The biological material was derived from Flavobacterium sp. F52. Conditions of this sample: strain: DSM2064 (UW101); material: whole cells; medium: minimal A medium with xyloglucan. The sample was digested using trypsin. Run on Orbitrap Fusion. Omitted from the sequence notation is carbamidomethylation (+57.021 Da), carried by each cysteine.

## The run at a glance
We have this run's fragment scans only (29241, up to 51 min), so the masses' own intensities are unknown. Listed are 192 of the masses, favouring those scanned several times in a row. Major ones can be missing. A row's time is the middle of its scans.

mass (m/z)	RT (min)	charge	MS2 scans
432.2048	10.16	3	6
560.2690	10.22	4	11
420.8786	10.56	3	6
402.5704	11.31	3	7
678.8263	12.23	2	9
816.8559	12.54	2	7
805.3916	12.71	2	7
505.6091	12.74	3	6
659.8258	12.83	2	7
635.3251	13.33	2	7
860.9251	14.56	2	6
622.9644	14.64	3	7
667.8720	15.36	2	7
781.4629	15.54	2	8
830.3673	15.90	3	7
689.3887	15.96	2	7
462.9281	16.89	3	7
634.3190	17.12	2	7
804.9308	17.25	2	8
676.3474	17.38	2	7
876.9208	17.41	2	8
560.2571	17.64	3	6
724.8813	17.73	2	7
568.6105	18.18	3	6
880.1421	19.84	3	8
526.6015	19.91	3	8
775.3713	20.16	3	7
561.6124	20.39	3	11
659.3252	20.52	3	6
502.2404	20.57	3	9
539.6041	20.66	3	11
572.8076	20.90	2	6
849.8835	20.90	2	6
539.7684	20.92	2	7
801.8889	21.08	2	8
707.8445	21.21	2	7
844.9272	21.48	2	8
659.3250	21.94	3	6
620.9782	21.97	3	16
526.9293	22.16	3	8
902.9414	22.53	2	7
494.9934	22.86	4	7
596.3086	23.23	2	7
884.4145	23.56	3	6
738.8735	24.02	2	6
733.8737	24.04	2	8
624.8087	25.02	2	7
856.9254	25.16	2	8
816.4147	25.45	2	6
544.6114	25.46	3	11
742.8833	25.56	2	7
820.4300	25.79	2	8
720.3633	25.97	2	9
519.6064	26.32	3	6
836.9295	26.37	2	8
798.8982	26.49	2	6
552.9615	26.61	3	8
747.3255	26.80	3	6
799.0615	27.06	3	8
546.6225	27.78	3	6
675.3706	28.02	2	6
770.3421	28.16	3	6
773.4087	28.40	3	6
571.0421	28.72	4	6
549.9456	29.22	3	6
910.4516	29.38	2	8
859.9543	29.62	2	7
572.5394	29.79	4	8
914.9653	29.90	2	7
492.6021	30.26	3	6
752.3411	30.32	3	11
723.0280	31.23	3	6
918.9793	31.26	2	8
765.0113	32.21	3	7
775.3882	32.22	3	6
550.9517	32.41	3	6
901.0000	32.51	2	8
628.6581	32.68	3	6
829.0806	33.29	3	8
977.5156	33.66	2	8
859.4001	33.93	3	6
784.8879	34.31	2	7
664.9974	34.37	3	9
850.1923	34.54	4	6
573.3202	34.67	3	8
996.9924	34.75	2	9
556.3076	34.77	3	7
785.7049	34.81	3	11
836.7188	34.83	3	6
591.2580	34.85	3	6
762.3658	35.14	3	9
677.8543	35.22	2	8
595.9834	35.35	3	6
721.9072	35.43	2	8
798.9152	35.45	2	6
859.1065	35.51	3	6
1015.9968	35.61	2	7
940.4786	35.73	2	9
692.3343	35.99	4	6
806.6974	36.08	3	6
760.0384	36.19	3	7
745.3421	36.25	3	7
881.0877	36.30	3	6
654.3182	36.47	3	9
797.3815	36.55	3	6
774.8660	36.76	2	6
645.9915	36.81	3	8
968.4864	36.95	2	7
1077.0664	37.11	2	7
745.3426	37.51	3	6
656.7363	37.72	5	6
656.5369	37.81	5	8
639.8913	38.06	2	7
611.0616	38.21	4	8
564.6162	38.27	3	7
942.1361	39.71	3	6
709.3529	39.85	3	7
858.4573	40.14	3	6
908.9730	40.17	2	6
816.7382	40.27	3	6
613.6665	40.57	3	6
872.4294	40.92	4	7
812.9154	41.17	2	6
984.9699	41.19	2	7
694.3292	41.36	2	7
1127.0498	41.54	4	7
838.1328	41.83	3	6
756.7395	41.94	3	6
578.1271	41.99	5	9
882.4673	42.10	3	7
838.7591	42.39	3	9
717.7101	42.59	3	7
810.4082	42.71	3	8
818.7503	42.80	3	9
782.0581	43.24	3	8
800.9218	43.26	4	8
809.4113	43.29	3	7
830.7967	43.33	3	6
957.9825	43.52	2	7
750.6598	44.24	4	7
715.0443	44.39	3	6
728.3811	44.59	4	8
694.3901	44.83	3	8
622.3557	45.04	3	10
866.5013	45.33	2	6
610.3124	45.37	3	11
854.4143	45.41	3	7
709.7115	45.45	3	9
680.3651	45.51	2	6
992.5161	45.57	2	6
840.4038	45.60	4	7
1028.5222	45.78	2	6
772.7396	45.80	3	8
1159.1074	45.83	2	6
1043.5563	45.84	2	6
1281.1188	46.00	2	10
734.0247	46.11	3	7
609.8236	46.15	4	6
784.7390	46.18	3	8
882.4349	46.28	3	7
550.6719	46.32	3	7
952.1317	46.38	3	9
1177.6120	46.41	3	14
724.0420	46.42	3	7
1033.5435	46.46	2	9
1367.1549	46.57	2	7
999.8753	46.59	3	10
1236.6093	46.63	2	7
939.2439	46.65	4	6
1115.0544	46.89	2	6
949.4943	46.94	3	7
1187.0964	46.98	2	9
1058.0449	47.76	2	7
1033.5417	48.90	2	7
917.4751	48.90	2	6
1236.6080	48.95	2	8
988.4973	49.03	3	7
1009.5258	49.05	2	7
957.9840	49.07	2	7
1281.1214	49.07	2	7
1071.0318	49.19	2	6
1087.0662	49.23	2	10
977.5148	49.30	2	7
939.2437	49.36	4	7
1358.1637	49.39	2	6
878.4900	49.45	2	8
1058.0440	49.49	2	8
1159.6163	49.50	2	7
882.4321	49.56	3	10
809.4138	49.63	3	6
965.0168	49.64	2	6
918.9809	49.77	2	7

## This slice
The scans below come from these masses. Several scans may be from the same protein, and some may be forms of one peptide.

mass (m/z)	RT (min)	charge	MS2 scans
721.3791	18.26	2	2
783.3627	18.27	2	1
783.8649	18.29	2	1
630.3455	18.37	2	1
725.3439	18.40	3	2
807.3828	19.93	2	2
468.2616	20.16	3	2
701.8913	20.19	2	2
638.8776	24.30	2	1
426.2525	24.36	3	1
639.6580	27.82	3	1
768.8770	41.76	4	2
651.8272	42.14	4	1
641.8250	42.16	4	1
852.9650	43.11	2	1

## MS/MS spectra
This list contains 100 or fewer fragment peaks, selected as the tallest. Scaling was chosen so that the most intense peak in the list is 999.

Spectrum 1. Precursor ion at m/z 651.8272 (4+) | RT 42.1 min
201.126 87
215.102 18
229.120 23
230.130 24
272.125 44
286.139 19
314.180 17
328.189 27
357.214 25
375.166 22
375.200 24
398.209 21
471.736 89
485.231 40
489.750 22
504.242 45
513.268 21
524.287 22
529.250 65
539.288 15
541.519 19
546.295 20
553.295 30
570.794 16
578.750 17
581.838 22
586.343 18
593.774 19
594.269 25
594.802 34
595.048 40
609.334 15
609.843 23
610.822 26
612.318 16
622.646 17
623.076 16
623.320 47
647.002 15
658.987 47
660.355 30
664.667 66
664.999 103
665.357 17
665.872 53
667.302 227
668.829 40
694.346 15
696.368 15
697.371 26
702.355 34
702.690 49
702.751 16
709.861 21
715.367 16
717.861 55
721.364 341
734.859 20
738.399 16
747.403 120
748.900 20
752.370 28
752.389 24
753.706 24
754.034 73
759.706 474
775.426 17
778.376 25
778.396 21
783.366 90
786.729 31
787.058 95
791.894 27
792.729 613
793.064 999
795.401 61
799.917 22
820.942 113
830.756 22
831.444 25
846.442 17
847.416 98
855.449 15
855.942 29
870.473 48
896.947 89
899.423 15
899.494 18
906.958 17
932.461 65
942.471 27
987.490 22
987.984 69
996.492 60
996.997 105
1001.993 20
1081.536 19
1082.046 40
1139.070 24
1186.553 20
Interpretation: DIVDGIQAVKHEIEDFKYEAER
Probability correct: 99%
Alternatives: none
Source protein: Chaperone protein ClpB (clpB, A0ABY0LRG0, Flavobacterium anhuiense)
Ion assignments:
m/z 201.13: a2+
m/z 215.10: internal VD
m/z 229.12: b2+
m/z 272.13: internal VDG
m/z 286.14: internal DGI
m/z 328.19: b3+
m/z 375.20: y3+
m/z 398.21: y6++
m/z 471.74: y7++
m/z 504.24: y4+
m/z 529.25: y8++
m/z 593.77: y9++
m/z 594.80: y20++++
m/z 595.05: y20++++ iso1
m/z 623.08: y21++++
m/z 664.67: y16+++
m/z 665.00: y16+++ iso1
m/z 667.30: y5+
m/z 702.36: y17+++
m/z 702.69: y17+++ iso1
m/z 721.36: y18+++
m/z 759.71: y19+++
m/z 778.38: y6-NH3+
m/z 783.37: y12++
m/z 792.73: y20+++
m/z 793.06: y20+++ iso1
m/z 795.40: y6+
m/z 847.42: y13++
m/z 896.95: y14++
m/z 932.46: y15++
m/z 942.47: y7+
m/z 987.49: y16-H2O++
m/z 987.98: y16-NH3++
m/z 996.49: y16++
m/z 997.00: y16++ iso1
m/z 1081.54: y18++
m/z 1082.05: y18++ iso1
m/z 1139.07: y19++
m/z 1186.55: y9+

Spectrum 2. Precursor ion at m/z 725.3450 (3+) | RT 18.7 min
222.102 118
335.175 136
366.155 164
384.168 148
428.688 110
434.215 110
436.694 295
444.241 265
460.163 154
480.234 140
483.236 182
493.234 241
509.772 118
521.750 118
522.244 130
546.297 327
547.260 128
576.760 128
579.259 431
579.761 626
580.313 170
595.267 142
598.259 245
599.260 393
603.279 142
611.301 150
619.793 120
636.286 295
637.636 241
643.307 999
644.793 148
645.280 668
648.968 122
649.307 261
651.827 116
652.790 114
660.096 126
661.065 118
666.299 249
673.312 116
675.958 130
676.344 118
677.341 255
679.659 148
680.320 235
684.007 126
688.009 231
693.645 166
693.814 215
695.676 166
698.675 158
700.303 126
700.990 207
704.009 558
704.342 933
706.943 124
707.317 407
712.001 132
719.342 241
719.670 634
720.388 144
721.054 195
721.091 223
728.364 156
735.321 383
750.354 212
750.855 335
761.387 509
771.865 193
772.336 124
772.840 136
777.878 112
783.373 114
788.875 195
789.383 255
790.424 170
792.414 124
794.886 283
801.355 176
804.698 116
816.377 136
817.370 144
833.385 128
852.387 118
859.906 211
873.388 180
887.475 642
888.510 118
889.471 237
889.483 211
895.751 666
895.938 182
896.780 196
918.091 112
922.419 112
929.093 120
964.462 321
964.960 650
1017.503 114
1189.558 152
Interpretation: M(ox)VHVDHHLGDQQEVMLNR
Probability correct: 99%
Alternatives: none
Ion assignments:
m/z 366.16: b3-H2O+
m/z 384.17: b3+
m/z 436.69: b7++
m/z 483.24: b4+
m/z 493.23: b8++
m/z 521.75: b9++
m/z 579.26: b10++
m/z 598.26: b5+
m/z 643.31: y11-NH3++
m/z 651.83: y11++
m/z 704.01: parent-CH4SO+++
m/z 704.34: parent-CH4SO+++ iso1
m/z 707.32: b12++
m/z 719.34: parent-H2O+++
m/z 719.67: parent-NH3+++
m/z 735.32: b6+
m/z 761.39: y6+
m/z 788.88: y13++
m/z 789.38: y13++ iso1
m/z 895.94: y15++
m/z 964.46: y16++
m/z 964.96: y16++ iso1
m/z 1017.50: y8+
m/z 1189.56: y10+

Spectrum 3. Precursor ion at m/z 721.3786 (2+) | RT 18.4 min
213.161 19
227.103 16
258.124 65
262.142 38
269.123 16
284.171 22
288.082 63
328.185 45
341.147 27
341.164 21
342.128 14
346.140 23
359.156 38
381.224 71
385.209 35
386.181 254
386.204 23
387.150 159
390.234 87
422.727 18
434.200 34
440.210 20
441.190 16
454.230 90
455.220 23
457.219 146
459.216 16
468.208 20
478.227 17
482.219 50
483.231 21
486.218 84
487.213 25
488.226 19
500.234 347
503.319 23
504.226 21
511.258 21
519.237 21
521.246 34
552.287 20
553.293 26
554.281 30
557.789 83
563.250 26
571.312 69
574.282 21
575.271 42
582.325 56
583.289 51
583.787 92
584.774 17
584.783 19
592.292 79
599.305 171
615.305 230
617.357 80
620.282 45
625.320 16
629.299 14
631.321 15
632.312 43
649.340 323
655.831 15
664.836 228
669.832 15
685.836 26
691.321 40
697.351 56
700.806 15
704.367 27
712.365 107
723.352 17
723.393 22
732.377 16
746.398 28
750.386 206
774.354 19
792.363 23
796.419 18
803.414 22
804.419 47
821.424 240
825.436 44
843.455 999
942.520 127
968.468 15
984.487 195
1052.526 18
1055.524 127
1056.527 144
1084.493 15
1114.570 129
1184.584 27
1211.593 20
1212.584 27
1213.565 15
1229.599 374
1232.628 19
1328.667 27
Interpretation: IVDGDVPENLKDK
Probability correct: 99%
Alternatives: none
Source protein: a variant or close relative of Chaperone protein ClpB (clpB, A0ABY0LRG0, Flavobacterium anhuiense)
Ion assignments:
m/z 213.16: b2+
m/z 227.10: internal PE
m/z 262.14: y2+
m/z 288.08: internal DGD
m/z 328.19: b3+
m/z 341.15: internal PEN
m/z 385.21: b4+
m/z 387.15: internal VDGD
m/z 390.23: y3+
m/z 440.21: internal VPEN
m/z 454.23: internal PENL
m/z 482.22: b5-H2O+
m/z 500.23: b5+
m/z 503.32: y4+
m/z 557.79: y10++
m/z 571.31: a6+
m/z 582.33: internal PENLK
m/z 599.31: b6+
m/z 615.31: y11++
m/z 617.36: y5+
m/z 655.83: y12-H2O++
m/z 664.84: y12++
m/z 697.35: internal PENLKD
m/z 712.37: parent-H2O++
m/z 746.40: y6+
m/z 825.44: y7-H2O+
m/z 843.46: y7+
m/z 942.52: y8+
m/z 1052.53: b10+
m/z 1114.57: y10+
m/z 1211.59: y11-H2O+
m/z 1212.58: y11-NH3+
m/z 1229.60: y11+
m/z 1328.67: y12+
Likely also present: AWQAYATPGNPHK/2 at m/z 720.85, with b2+ 258.12, y2+ 284.17, y3+ 381.22, b3+ 386.18, b4+ 457.22, y5+ 552.29, b5+ 620.28, y6+ 649.34, b6+ 691.32, y7+ 750.39, b7+ 792.36, y8+ 821.42, y9+ 984.49, y10+ 1055.52

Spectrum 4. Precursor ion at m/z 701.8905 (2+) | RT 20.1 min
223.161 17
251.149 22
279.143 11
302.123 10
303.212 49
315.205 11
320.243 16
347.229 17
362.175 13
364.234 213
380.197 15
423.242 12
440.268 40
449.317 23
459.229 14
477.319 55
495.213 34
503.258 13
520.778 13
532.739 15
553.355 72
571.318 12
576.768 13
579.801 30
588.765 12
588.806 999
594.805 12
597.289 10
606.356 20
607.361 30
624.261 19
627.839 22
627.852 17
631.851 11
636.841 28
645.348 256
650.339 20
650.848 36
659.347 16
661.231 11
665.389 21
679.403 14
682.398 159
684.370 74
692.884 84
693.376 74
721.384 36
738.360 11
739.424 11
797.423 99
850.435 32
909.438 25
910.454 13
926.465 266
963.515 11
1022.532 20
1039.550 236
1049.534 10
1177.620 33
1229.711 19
Interpretation: LLHLEDELHKR
Probability correct: 99%
Alternatives: none
Source protein: Chaperone protein ClpB (clpB, A0ABY0LRG0, Flavobacterium anhuiense)
Ion assignments:
m/z 251.15: internal LH
m/z 303.21: y2+
m/z 364.23: b3+
m/z 423.24: y3-NH3+
m/z 440.27: y3+
m/z 477.32: b4+
m/z 553.36: y4+
m/z 579.80: y9-H2O++
m/z 588.81: y9++
m/z 606.36: b5+
m/z 636.84: y10-NH3++
m/z 645.35: y10++
m/z 682.40: y5+
m/z 692.88: parent-H2O++
m/z 693.38: parent-NH3++
m/z 721.38: b6+
m/z 797.42: y6+
m/z 850.44: b7+
m/z 909.44: y7-NH3+
m/z 926.47: y7+
m/z 963.52: b8+
m/z 1022.53: y8-NH3+
m/z 1039.55: y8+

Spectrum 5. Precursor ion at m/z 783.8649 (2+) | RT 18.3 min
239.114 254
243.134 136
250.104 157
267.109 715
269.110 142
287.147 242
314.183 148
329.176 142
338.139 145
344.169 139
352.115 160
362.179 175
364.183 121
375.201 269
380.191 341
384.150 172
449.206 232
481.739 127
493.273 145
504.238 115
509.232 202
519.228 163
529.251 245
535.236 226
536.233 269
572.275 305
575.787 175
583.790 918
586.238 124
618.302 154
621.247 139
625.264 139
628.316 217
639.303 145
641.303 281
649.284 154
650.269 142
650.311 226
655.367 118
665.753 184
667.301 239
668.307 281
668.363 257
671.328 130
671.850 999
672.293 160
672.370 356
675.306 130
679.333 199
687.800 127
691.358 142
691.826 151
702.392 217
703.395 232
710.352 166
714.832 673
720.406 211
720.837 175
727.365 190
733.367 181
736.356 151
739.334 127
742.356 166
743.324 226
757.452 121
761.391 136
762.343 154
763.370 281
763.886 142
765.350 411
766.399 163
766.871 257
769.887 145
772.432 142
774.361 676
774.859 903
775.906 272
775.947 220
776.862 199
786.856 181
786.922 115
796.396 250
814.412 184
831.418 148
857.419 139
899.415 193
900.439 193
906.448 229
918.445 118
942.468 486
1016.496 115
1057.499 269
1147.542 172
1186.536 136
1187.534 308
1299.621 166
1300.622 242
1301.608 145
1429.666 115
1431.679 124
Interpretation: HEIEDFKYEAER with an M+1 precursor
Probability correct: 99%
Alternatives: none
Source protein: Chaperone protein ClpB (clpB, A0ABY0LRG0, Flavobacterium anhuiense)
Ion assignments:
m/z 239.11: a2+
m/z 267.11: b2+
m/z 362.18: b3-H2O+
m/z 375.20: y3+
m/z 380.19: b3+
m/z 504.24: y4+
m/z 509.23: b4+
m/z 529.25: y8++
m/z 641.30: y10-H2O++
m/z 649.28: y5-H2O+
m/z 650.27: y5-NH3+
m/z 650.31: y10++
m/z 667.30: y5+
m/z 668.31: y5+ iso1
m/z 687.80: b11-NH3++
m/z 714.83: y11++
m/z 774.36: parent-H2O++
m/z 774.86: parent-NH3++
m/z 899.42: b7+
m/z 942.47: y7+
m/z 1057.50: y8+
m/z 1186.54: y9+
m/z 1187.53: y9+ iso1
m/z 1299.62: y10+
m/z 1300.62: y10+ iso1

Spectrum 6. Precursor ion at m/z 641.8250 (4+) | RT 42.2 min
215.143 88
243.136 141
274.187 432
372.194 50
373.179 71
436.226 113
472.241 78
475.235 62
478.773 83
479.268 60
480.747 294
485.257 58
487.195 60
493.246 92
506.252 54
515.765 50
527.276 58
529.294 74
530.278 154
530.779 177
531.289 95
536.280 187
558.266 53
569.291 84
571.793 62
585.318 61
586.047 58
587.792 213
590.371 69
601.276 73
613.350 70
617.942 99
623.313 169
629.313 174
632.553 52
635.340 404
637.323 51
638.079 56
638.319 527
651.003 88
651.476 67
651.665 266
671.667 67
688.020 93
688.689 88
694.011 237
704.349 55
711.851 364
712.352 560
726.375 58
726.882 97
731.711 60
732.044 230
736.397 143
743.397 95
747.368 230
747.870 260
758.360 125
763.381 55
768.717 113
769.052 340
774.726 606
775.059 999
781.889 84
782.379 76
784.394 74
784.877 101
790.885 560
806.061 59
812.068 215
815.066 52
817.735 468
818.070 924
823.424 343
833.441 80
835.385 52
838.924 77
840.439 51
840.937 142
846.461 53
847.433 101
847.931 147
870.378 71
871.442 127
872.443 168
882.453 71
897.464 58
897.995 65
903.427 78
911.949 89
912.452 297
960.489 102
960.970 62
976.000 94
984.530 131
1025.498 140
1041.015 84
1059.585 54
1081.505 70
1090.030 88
Interpretation: LEELEKELSAFTDVHSLSFDVR
Probability correct: 99%
Alternatives: none
Ion assignments:
m/z 215.14: a2+
m/z 243.14: b2+
m/z 274.19: y2+
m/z 372.19: y3-NH3+
m/z 436.23: b7++
m/z 472.24: y8-NH3++
m/z 480.75: y8++
m/z 485.26: b4+
m/z 527.28: b9-H2O++
m/z 530.28: y9++
m/z 530.78: y9++ iso1
m/z 536.28: y4+
m/z 571.79: b10++
m/z 587.79: y10++
m/z 623.31: y5+
m/z 629.31: y11-H2O++
m/z 637.32: parent-H2O++++
m/z 638.32: y11++
m/z 651.00: y17+++
m/z 694.01: y18+++
m/z 711.85: y12++
m/z 712.35: y12++ iso1
m/z 731.71: y19+++
m/z 736.40: y6+
m/z 747.37: y13++
m/z 747.87: y13++ iso1
m/z 774.73: y20+++
m/z 775.06: y20+++ iso1
m/z 781.89: y14-H2O++
m/z 782.38: y14-NH3++
m/z 790.89: y14++
m/z 817.74: y21+++
m/z 818.07: y21+++ iso1
m/z 823.42: y7+
m/z 838.92: y15-NH3++
m/z 847.43: y15++
m/z 847.93: y15++ iso1
m/z 871.44: b7+
m/z 903.43: y16-NH3++
m/z 911.95: y16++
m/z 960.49: y8+
m/z 976.00: y17++
m/z 984.53: b8+

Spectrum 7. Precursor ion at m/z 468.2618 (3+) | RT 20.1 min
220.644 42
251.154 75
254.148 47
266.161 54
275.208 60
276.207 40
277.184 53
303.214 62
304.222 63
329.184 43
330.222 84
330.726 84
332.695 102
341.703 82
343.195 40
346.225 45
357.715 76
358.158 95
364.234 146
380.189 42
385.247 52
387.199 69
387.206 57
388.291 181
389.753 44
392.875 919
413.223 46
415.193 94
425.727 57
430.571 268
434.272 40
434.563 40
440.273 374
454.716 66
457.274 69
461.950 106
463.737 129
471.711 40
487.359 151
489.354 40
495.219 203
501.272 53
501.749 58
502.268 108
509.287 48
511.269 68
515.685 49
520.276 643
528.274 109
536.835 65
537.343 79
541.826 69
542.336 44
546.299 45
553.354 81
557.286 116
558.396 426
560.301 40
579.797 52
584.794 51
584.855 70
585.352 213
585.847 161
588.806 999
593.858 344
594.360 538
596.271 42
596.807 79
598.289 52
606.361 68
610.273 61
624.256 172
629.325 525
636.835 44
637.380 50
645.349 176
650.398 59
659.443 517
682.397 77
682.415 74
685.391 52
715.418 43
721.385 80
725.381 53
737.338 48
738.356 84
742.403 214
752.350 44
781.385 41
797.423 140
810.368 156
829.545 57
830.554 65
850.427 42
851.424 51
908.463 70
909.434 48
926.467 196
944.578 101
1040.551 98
The same neutral mass as scan 4, at another charge and at about the same time. The peaks in common include scan 4's y2+, y3+, y4+, y5+, y6+, y7+, y9++ and y10++.
Interpretation: LLHLEDELHKR
Probability correct: 99%
Alternatives: none
Source protein: Chaperone protein ClpB (clpB, A0ABY0LRG0, Flavobacterium anhuiense)
Ion assignments:
m/z 220.64: y3++
m/z 277.18: y4++
m/z 303.21: y2+
m/z 332.70: y5-H2O++
m/z 341.70: y5++
m/z 346.23: b3-H2O+
m/z 358.16: internal LED
m/z 364.23: b3+
m/z 380.19: internal HLE
m/z 392.88: y9+++
m/z 430.57: y10+++
m/z 440.27: y3+
m/z 463.74: y7++
m/z 495.22: internal HLED
m/z 511.27: y8-H2O++
m/z 520.28: y8++
m/z 553.35: y4+
m/z 579.80: y9-H2O++
m/z 588.81: y9++
m/z 606.36: b5+
m/z 636.84: y10-NH3++
m/z 645.35: y10++
m/z 682.40: y5+
m/z 721.39: b6+
m/z 797.42: y6+
m/z 850.43: b7+
m/z 908.46: y7-H2O+
m/z 909.43: y7-NH3+
m/z 926.47: y7+
Likely also present: ISKGENLTVIAKK/3 at m/z 467.62, with y2+ 275.21, y5+ 558.40, b6+ 629.33, y6+ 659.44, b7+ 742.40

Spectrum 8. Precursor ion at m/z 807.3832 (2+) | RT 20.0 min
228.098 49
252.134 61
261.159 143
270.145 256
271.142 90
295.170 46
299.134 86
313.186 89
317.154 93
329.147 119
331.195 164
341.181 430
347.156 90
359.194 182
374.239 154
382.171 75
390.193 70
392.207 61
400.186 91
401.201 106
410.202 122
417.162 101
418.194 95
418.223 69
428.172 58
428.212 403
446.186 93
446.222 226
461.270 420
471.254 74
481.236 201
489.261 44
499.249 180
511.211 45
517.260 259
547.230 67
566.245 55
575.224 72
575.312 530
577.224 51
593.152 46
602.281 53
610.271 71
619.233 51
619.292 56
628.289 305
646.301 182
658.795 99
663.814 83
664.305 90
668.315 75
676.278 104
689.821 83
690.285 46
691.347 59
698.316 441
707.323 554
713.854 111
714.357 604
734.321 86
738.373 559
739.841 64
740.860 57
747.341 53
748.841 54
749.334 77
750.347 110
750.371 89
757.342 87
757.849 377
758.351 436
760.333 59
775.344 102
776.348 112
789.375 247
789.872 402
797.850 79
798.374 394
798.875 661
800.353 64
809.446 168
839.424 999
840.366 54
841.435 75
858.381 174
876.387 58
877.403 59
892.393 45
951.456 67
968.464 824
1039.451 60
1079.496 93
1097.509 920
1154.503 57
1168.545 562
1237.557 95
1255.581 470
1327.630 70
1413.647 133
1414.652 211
Interpretation: VTSASAEETYNSLNK
Probability correct: 99%
Alternatives: none
Source protein: Chaperone protein ClpB (clpB, A0ABY0LRG0, Flavobacterium anhuiense)
Ion assignments:
m/z 261.16: y2+
m/z 270.15: b3-H2O+
m/z 331.20: a4+
m/z 341.18: b4-H2O+
m/z 347.16: internal TSAS
m/z 359.19: b4+
m/z 374.24: y3+
m/z 417.16: internal SAEE
m/z 428.21: b5-H2O+
m/z 446.22: b5+
m/z 461.27: y4+
m/z 489.26: a6+
m/z 499.25: b6-H2O+
m/z 517.26: b6+
m/z 575.31: y5+
m/z 619.29: y11-H2O++
m/z 628.29: y11++
m/z 646.30: b7+
m/z 663.81: y12++
m/z 698.32: y13-H2O++
m/z 707.32: y13++
m/z 738.37: y6+
m/z 748.84: y14-H2O++
m/z 749.33: y14-NH3++
m/z 757.34: b8-H2O+
m/z 757.85: y14++
m/z 758.35: y14++ iso1
m/z 775.34: b8+
m/z 798.37: parent-H2O++
m/z 798.88: parent-NH3++
m/z 839.42: y7+
m/z 858.38: b9-H2O+
m/z 876.39: b9+
m/z 968.46: y8+
m/z 1039.45: b10+
m/z 1079.50: y9-H2O+
m/z 1097.51: y9+
m/z 1168.55: y10+
m/z 1237.56: y11-H2O+
m/z 1255.58: y11+
m/z 1413.65: y13+
m/z 1414.65: y13+ iso1

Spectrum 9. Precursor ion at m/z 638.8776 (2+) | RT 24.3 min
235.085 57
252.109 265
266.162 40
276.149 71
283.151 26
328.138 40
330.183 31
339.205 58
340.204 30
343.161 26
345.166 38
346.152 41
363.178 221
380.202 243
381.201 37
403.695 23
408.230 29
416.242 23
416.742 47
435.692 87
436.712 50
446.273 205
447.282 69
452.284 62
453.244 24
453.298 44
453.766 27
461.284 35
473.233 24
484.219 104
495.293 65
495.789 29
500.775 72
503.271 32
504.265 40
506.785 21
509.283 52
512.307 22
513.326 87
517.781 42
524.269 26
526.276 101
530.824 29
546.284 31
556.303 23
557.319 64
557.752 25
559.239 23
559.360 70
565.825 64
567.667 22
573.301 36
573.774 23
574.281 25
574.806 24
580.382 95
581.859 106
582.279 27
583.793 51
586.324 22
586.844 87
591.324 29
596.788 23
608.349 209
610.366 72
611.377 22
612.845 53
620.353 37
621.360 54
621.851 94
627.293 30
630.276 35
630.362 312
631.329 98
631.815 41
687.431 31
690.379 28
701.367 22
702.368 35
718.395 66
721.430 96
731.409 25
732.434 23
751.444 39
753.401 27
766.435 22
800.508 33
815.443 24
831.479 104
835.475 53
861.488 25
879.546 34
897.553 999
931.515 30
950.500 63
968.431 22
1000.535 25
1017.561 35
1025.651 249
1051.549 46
Interpretation: NHKPLQLWLK
Probability correct: 99%
Alternatives: none
Ion assignments:
m/z 235.09: b2-NH3+
m/z 252.11: b2+
m/z 266.16: internal HK
m/z 363.18: b3-NH3+
m/z 380.20: b3+
m/z 416.24: b7++
m/z 446.27: y3+
m/z 452.28: internal PLQL
m/z 500.78: b8-NH3++
m/z 509.28: b8++
m/z 513.33: y8++
m/z 557.32: b9-NH3++
m/z 559.36: y4+
m/z 565.83: b9++
m/z 581.86: y9++
m/z 630.36: parent-NH3++
m/z 701.37: b6-NH3+
m/z 718.40: b6+
m/z 751.44: internal PLQLWL
m/z 800.51: y6+
m/z 831.48: b7+
m/z 897.55: y7+
m/z 1000.54: b8-NH3+
m/z 1017.56: b8+
m/z 1025.65: y8+

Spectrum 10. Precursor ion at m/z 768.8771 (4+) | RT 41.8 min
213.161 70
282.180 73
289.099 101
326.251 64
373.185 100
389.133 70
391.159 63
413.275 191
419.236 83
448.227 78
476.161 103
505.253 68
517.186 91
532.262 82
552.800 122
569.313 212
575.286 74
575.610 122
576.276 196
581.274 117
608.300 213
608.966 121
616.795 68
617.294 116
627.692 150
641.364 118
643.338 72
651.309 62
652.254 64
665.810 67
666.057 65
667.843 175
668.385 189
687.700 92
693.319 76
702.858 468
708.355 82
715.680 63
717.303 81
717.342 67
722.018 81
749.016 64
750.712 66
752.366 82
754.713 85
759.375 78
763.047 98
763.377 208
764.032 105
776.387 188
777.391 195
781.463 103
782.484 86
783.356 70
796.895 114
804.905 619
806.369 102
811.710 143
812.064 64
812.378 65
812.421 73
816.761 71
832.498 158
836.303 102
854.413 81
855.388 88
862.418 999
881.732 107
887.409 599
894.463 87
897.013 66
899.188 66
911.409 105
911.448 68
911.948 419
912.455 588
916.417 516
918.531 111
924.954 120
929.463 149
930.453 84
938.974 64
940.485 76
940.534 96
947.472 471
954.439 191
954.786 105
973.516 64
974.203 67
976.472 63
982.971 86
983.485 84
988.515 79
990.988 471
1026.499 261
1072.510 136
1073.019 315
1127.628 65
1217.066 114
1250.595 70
Interpretation: IVISPMCQYSAVDGFANDWHLVHLGSR
Probability correct: 99%
Alternatives: none
Ion assignments:
m/z 213.16: b2+
m/z 289.10: internal CQ
m/z 389.13: internal PMC
m/z 391.16: internal DGFA
m/z 413.28: b4+
m/z 476.16: internal SPMC
m/z 517.19: internal PMCQ
m/z 552.80: y9++
m/z 569.31: y5+
m/z 575.29: y15+++
m/z 608.30: y16+++
m/z 641.36: b6+
m/z 668.39: y6+
m/z 702.86: y12++
m/z 776.39: y13++
m/z 781.46: y7+
m/z 804.91: y14++
m/z 862.42: y15++
m/z 887.41: y23+++
m/z 911.45: b8-H2O+
m/z 911.95: y16++
m/z 912.46: y16++ iso1
m/z 916.42: y24+++
m/z 918.53: y8+
m/z 929.46: b8+
m/z 938.97: y17-NH3++
m/z 947.47: y17++
m/z 990.99: y18++
m/z 1072.51: y19++
m/z 1073.02: y19++ iso1
m/z 1250.60: b11+

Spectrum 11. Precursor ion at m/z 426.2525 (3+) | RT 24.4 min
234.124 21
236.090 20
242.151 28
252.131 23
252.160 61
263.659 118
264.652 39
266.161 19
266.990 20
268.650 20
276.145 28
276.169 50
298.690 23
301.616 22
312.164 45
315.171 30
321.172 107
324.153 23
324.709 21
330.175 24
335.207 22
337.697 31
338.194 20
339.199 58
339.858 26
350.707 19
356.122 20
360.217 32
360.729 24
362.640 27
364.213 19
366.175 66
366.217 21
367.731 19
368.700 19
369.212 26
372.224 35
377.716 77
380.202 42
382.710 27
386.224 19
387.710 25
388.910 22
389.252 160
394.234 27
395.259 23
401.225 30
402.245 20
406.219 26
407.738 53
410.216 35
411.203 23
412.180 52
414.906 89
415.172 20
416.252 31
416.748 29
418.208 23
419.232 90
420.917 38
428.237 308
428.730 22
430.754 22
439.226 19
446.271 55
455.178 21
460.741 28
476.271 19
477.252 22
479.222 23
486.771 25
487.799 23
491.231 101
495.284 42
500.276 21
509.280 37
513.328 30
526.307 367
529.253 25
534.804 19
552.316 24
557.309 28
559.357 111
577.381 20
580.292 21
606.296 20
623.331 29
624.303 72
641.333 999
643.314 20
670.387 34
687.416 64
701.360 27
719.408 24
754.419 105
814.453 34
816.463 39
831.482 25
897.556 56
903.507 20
The same neutral mass as scan 9, in a different charge state and at about the same time. Shared peaks include that scan's b3+, b7+, b7++, b8++, y3+, y4+, y7+ and y8++.
Interpretation: NHKPLQLWLK
Probability correct: 90%
Alternatives: none
Ion assignments:
m/z 380.20: b3+
m/z 407.74: b7-NH3++
m/z 416.25: b7++
m/z 446.27: y3+
m/z 477.25: b4+
m/z 500.28: b8-H2O++
m/z 509.28: b8++
m/z 513.33: y8++
m/z 557.31: b9-NH3++
m/z 559.36: y4+
m/z 670.39: y5-NH3+
m/z 687.42: y5+
m/z 701.36: b6-NH3+
m/z 814.45: b7-NH3+
m/z 831.48: b7+
m/z 897.56: y7+

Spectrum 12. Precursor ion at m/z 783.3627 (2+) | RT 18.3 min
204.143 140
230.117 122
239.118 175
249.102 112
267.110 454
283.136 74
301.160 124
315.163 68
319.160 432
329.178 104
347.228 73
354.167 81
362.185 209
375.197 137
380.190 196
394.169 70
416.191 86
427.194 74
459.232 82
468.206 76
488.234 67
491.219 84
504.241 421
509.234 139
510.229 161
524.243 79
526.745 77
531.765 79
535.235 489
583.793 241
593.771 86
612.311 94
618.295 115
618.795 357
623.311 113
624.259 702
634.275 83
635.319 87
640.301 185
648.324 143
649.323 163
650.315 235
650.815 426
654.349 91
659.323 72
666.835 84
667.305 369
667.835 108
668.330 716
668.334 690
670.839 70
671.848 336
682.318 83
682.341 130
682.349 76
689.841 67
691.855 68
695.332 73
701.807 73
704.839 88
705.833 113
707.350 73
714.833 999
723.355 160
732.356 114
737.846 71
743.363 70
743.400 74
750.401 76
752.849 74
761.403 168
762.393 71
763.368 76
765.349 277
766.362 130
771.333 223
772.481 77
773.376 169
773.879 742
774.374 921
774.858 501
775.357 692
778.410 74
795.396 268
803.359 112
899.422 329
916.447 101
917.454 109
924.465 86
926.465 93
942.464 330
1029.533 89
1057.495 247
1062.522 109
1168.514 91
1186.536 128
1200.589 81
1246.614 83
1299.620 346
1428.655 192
Against scan 1, the neutral mass is about 1038.57 Da lighter. The peaks in common include scan 1's y3+, y4+, y5+, y6+, y7+, y9+ and y9++.
Interpretation: HEIEDFKYEAER
Probability correct: 99%
Alternatives: none
Source protein: Chaperone protein ClpB (clpB, A0ABY0LRG0, Flavobacterium anhuiense)
Ion assignments:
m/z 239.12: a2+
m/z 249.10: b2-H2O+
m/z 267.11: b2+
m/z 362.19: b3-H2O+
m/z 375.20: y3+
m/z 380.19: b3+
m/z 491.22: b4-H2O+
m/z 504.24: y4+
m/z 509.23: b4+
m/z 593.77: y9++
m/z 624.26: b5+
m/z 650.32: y10++
m/z 667.31: y5+
m/z 705.83: y11-H2O++
m/z 714.83: y11++
m/z 771.33: b6+
m/z 774.86: parent-NH3++
m/z 775.36: parent-NH3++ iso1
m/z 795.40: y6+
m/z 899.42: b7+
m/z 924.47: y7-H2O+
m/z 942.46: y7+
m/z 1057.50: y8+
m/z 1168.51: y9-H2O+
m/z 1186.54: y9+
m/z 1299.62: y10+
m/z 1428.66: y11+

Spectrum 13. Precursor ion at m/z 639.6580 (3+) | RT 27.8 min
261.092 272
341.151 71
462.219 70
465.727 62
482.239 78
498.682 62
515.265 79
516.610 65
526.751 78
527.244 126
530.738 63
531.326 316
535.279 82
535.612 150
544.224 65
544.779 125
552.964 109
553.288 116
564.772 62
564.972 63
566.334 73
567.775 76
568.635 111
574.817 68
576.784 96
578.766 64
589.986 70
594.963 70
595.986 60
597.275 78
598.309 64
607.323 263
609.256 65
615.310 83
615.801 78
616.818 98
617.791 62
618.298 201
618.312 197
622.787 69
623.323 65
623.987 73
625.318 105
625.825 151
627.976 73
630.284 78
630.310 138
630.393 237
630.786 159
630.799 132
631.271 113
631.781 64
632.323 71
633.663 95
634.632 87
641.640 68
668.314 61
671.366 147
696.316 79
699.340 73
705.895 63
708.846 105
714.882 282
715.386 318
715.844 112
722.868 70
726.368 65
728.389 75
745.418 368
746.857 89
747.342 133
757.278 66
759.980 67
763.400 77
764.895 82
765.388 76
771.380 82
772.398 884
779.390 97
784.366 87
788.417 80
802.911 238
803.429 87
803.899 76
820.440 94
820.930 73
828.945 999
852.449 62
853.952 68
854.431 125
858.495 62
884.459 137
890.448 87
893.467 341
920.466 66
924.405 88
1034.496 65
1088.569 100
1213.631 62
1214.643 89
Interpretation: MEIN(deam)SKPEELDVLDRK
Probability correct: 98%
Alternatives: none
Source protein: Chaperone protein ClpB (clpB, A0ABY0LRG0, Flavobacterium anhuiense)
Ion assignments:
m/z 261.09: b2+
m/z 515.27: y13+++
m/z 531.33: y4+
m/z 552.96: y14+++
m/z 598.31: y10-H2O++
m/z 607.32: y10++
m/z 630.39: y5+
m/z 633.66: parent-H2O+++
m/z 671.37: y11++
m/z 705.90: y12-H2O++
m/z 714.88: y12++
m/z 715.39: y12++ iso1
m/z 728.39: y6-NH3+
m/z 745.42: y6+
m/z 763.40: y13-H2O++
m/z 772.40: y13++
m/z 784.37: b7-NH3+
m/z 820.44: y14-NH3++
m/z 828.95: y14++
m/z 858.50: y7+
m/z 884.46: y15-H2O++
m/z 893.47: y15++
m/z 1213.63: y10+
m/z 1214.64: y10+ iso1

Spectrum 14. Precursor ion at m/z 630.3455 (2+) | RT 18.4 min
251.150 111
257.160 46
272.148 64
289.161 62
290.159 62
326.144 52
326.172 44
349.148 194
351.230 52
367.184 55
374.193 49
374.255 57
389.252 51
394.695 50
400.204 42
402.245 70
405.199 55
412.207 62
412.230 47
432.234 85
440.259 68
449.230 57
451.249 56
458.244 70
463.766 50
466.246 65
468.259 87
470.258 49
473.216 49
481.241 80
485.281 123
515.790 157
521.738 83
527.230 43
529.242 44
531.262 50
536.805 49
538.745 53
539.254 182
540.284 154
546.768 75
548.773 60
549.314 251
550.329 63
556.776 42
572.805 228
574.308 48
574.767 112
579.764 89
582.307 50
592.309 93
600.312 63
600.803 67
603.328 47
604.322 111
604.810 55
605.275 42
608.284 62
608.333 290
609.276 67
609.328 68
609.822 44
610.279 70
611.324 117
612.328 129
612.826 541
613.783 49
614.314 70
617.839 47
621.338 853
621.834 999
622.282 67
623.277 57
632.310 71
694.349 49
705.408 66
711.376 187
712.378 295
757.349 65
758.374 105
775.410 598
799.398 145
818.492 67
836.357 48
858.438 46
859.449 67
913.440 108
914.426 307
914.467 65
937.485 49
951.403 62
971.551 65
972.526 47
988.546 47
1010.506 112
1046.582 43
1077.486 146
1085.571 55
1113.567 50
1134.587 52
Interpretation: QTVRPEFINR
Probability correct: 99%
Alternatives: none
Source protein: Chaperone protein ClpB (clpB, A0ABY0LRG0, Flavobacterium anhuiense)
Ion assignments:
m/z 289.16: y2+
m/z 402.25: y3+
m/z 468.26: b4-NH3+
m/z 485.28: b4+
m/z 515.79: y8++
m/z 549.31: y4+
m/z 621.34: parent-H2O++
m/z 621.83: parent-NH3++
m/z 694.35: b6-NH3+
m/z 711.38: b6+
m/z 758.37: y6-NH3+
m/z 775.41: y6+
m/z 858.44: b7+
m/z 1085.57: b9+

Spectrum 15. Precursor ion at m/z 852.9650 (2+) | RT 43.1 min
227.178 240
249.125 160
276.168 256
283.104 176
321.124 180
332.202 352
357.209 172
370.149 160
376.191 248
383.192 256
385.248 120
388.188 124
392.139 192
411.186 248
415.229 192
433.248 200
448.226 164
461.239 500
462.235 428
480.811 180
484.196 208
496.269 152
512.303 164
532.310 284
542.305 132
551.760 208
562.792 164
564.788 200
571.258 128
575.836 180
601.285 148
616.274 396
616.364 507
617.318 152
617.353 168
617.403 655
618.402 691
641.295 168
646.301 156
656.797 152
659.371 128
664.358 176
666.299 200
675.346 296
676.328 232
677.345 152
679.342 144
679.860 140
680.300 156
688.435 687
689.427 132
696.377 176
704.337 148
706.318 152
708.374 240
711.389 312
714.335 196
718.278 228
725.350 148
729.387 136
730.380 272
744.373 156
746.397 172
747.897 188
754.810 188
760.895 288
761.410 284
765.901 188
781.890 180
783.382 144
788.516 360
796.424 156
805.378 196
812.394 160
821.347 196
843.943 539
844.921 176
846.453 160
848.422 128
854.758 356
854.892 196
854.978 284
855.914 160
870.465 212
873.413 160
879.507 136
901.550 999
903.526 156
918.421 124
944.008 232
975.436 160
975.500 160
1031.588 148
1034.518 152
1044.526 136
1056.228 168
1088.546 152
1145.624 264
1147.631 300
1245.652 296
Interpretation: AIFEVDENVAPFILK
Probability correct: 99%
Alternatives: none
Source protein: Chaperone protein ClpB (clpB, A0ABY0LRG0, Flavobacterium anhuiense)
Ion assignments:
m/z 332.20: b3+
m/z 433.25: a4+
m/z 461.24: b4+
m/z 542.31: b5-H2O+
m/z 617.40: y5+
m/z 675.35: b6+
m/z 688.44: y6+
m/z 760.90: y13++
m/z 843.94: parent-H2O++
m/z 901.55: y8+
m/z 918.42: b8+
m/z 1088.55: b10+
m/z 1145.62: y10+

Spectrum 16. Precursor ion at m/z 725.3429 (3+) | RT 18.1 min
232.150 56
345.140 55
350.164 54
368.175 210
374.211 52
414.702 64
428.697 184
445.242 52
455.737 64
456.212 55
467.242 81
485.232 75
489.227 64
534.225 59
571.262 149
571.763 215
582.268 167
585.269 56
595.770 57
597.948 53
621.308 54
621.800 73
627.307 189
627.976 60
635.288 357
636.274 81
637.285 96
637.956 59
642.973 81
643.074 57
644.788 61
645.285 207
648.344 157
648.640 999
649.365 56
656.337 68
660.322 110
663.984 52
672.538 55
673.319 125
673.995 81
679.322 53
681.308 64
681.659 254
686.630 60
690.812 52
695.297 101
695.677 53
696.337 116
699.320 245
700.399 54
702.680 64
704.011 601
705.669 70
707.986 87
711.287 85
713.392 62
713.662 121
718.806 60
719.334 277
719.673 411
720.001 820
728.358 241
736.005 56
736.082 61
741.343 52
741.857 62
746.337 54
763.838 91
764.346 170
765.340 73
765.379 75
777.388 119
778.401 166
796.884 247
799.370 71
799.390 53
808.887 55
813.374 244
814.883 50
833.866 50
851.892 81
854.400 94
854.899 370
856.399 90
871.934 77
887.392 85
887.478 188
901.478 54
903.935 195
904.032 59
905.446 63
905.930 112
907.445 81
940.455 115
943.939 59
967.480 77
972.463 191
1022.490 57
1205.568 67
Interpretation: MVHVDHHLGDQQEVM(ox)LNR
Probability correct: 99%
Alternatives: none
Ion assignments:
m/z 350.16: b3-H2O+
m/z 368.18: b3+
m/z 428.70: b7++
m/z 467.24: b4+
m/z 485.23: b8++
m/z 571.26: b10++
m/z 582.27: b5+
m/z 635.29: b11++
m/z 648.34: y5+
m/z 648.64: y16+++
m/z 690.81: b12-NH3++
m/z 699.32: b12++
m/z 704.01: parent-CH4SO+++
m/z 713.39: y6-CH4SO+
m/z 719.33: b6+
m/z 719.67: parent-NH3+++
m/z 720.00: parent-NH3+++ iso1
m/z 728.36: y12++
m/z 763.84: b13++
m/z 777.39: y6+
m/z 796.88: y13++
m/z 813.37: b14++
m/z 854.40: y14++
m/z 856.40: b7+
m/z 871.93: y15-CH4SO++
m/z 903.94: y15++
m/z 905.45: y7+
m/z 940.46: y16-CH4SO++
m/z 972.46: y16++
m/z 1205.57: y10+

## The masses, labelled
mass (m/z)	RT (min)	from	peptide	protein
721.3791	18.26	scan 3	IVDGDVPENLKDK	a variant or close relative of clpB
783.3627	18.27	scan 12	HEIEDFKYEAER	clpB
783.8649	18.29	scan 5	HEIEDFKYEAER with an M+1 precursor	clpB
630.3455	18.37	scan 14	QTVRPEFINR	clpB
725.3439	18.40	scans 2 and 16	MVHVDHHLGDQQEVM(ox)LNR	-
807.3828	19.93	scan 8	VTSASAEETYNSLNK	clpB
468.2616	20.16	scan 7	LLHLEDELHKR	clpB
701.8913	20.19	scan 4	LLHLEDELHKR	clpB
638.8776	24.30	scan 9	NHKPLQLWLK	-
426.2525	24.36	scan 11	NHKPLQLWLK	-
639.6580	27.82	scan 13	MEIN(deam)SKPEELDVLDRK	clpB
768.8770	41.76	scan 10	IVISPMCQYSAVDGFANDWHLVHLGSR	-
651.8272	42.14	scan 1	DIVDGIQAVKHEIEDFKYEAER	clpB
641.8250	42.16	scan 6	LEELEKELSAFTDVHSLSFDVR	-
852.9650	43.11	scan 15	AIFEVDENVAPFILK	clpB

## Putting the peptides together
- Scans 1, 3, 4, 5, 7, 8, 12, 13, 14 and 15: 8 peptides of Chaperone protein ClpB (clpB, A0ABY0LRG0, Flavobacterium anhuiense) or of its close relatives.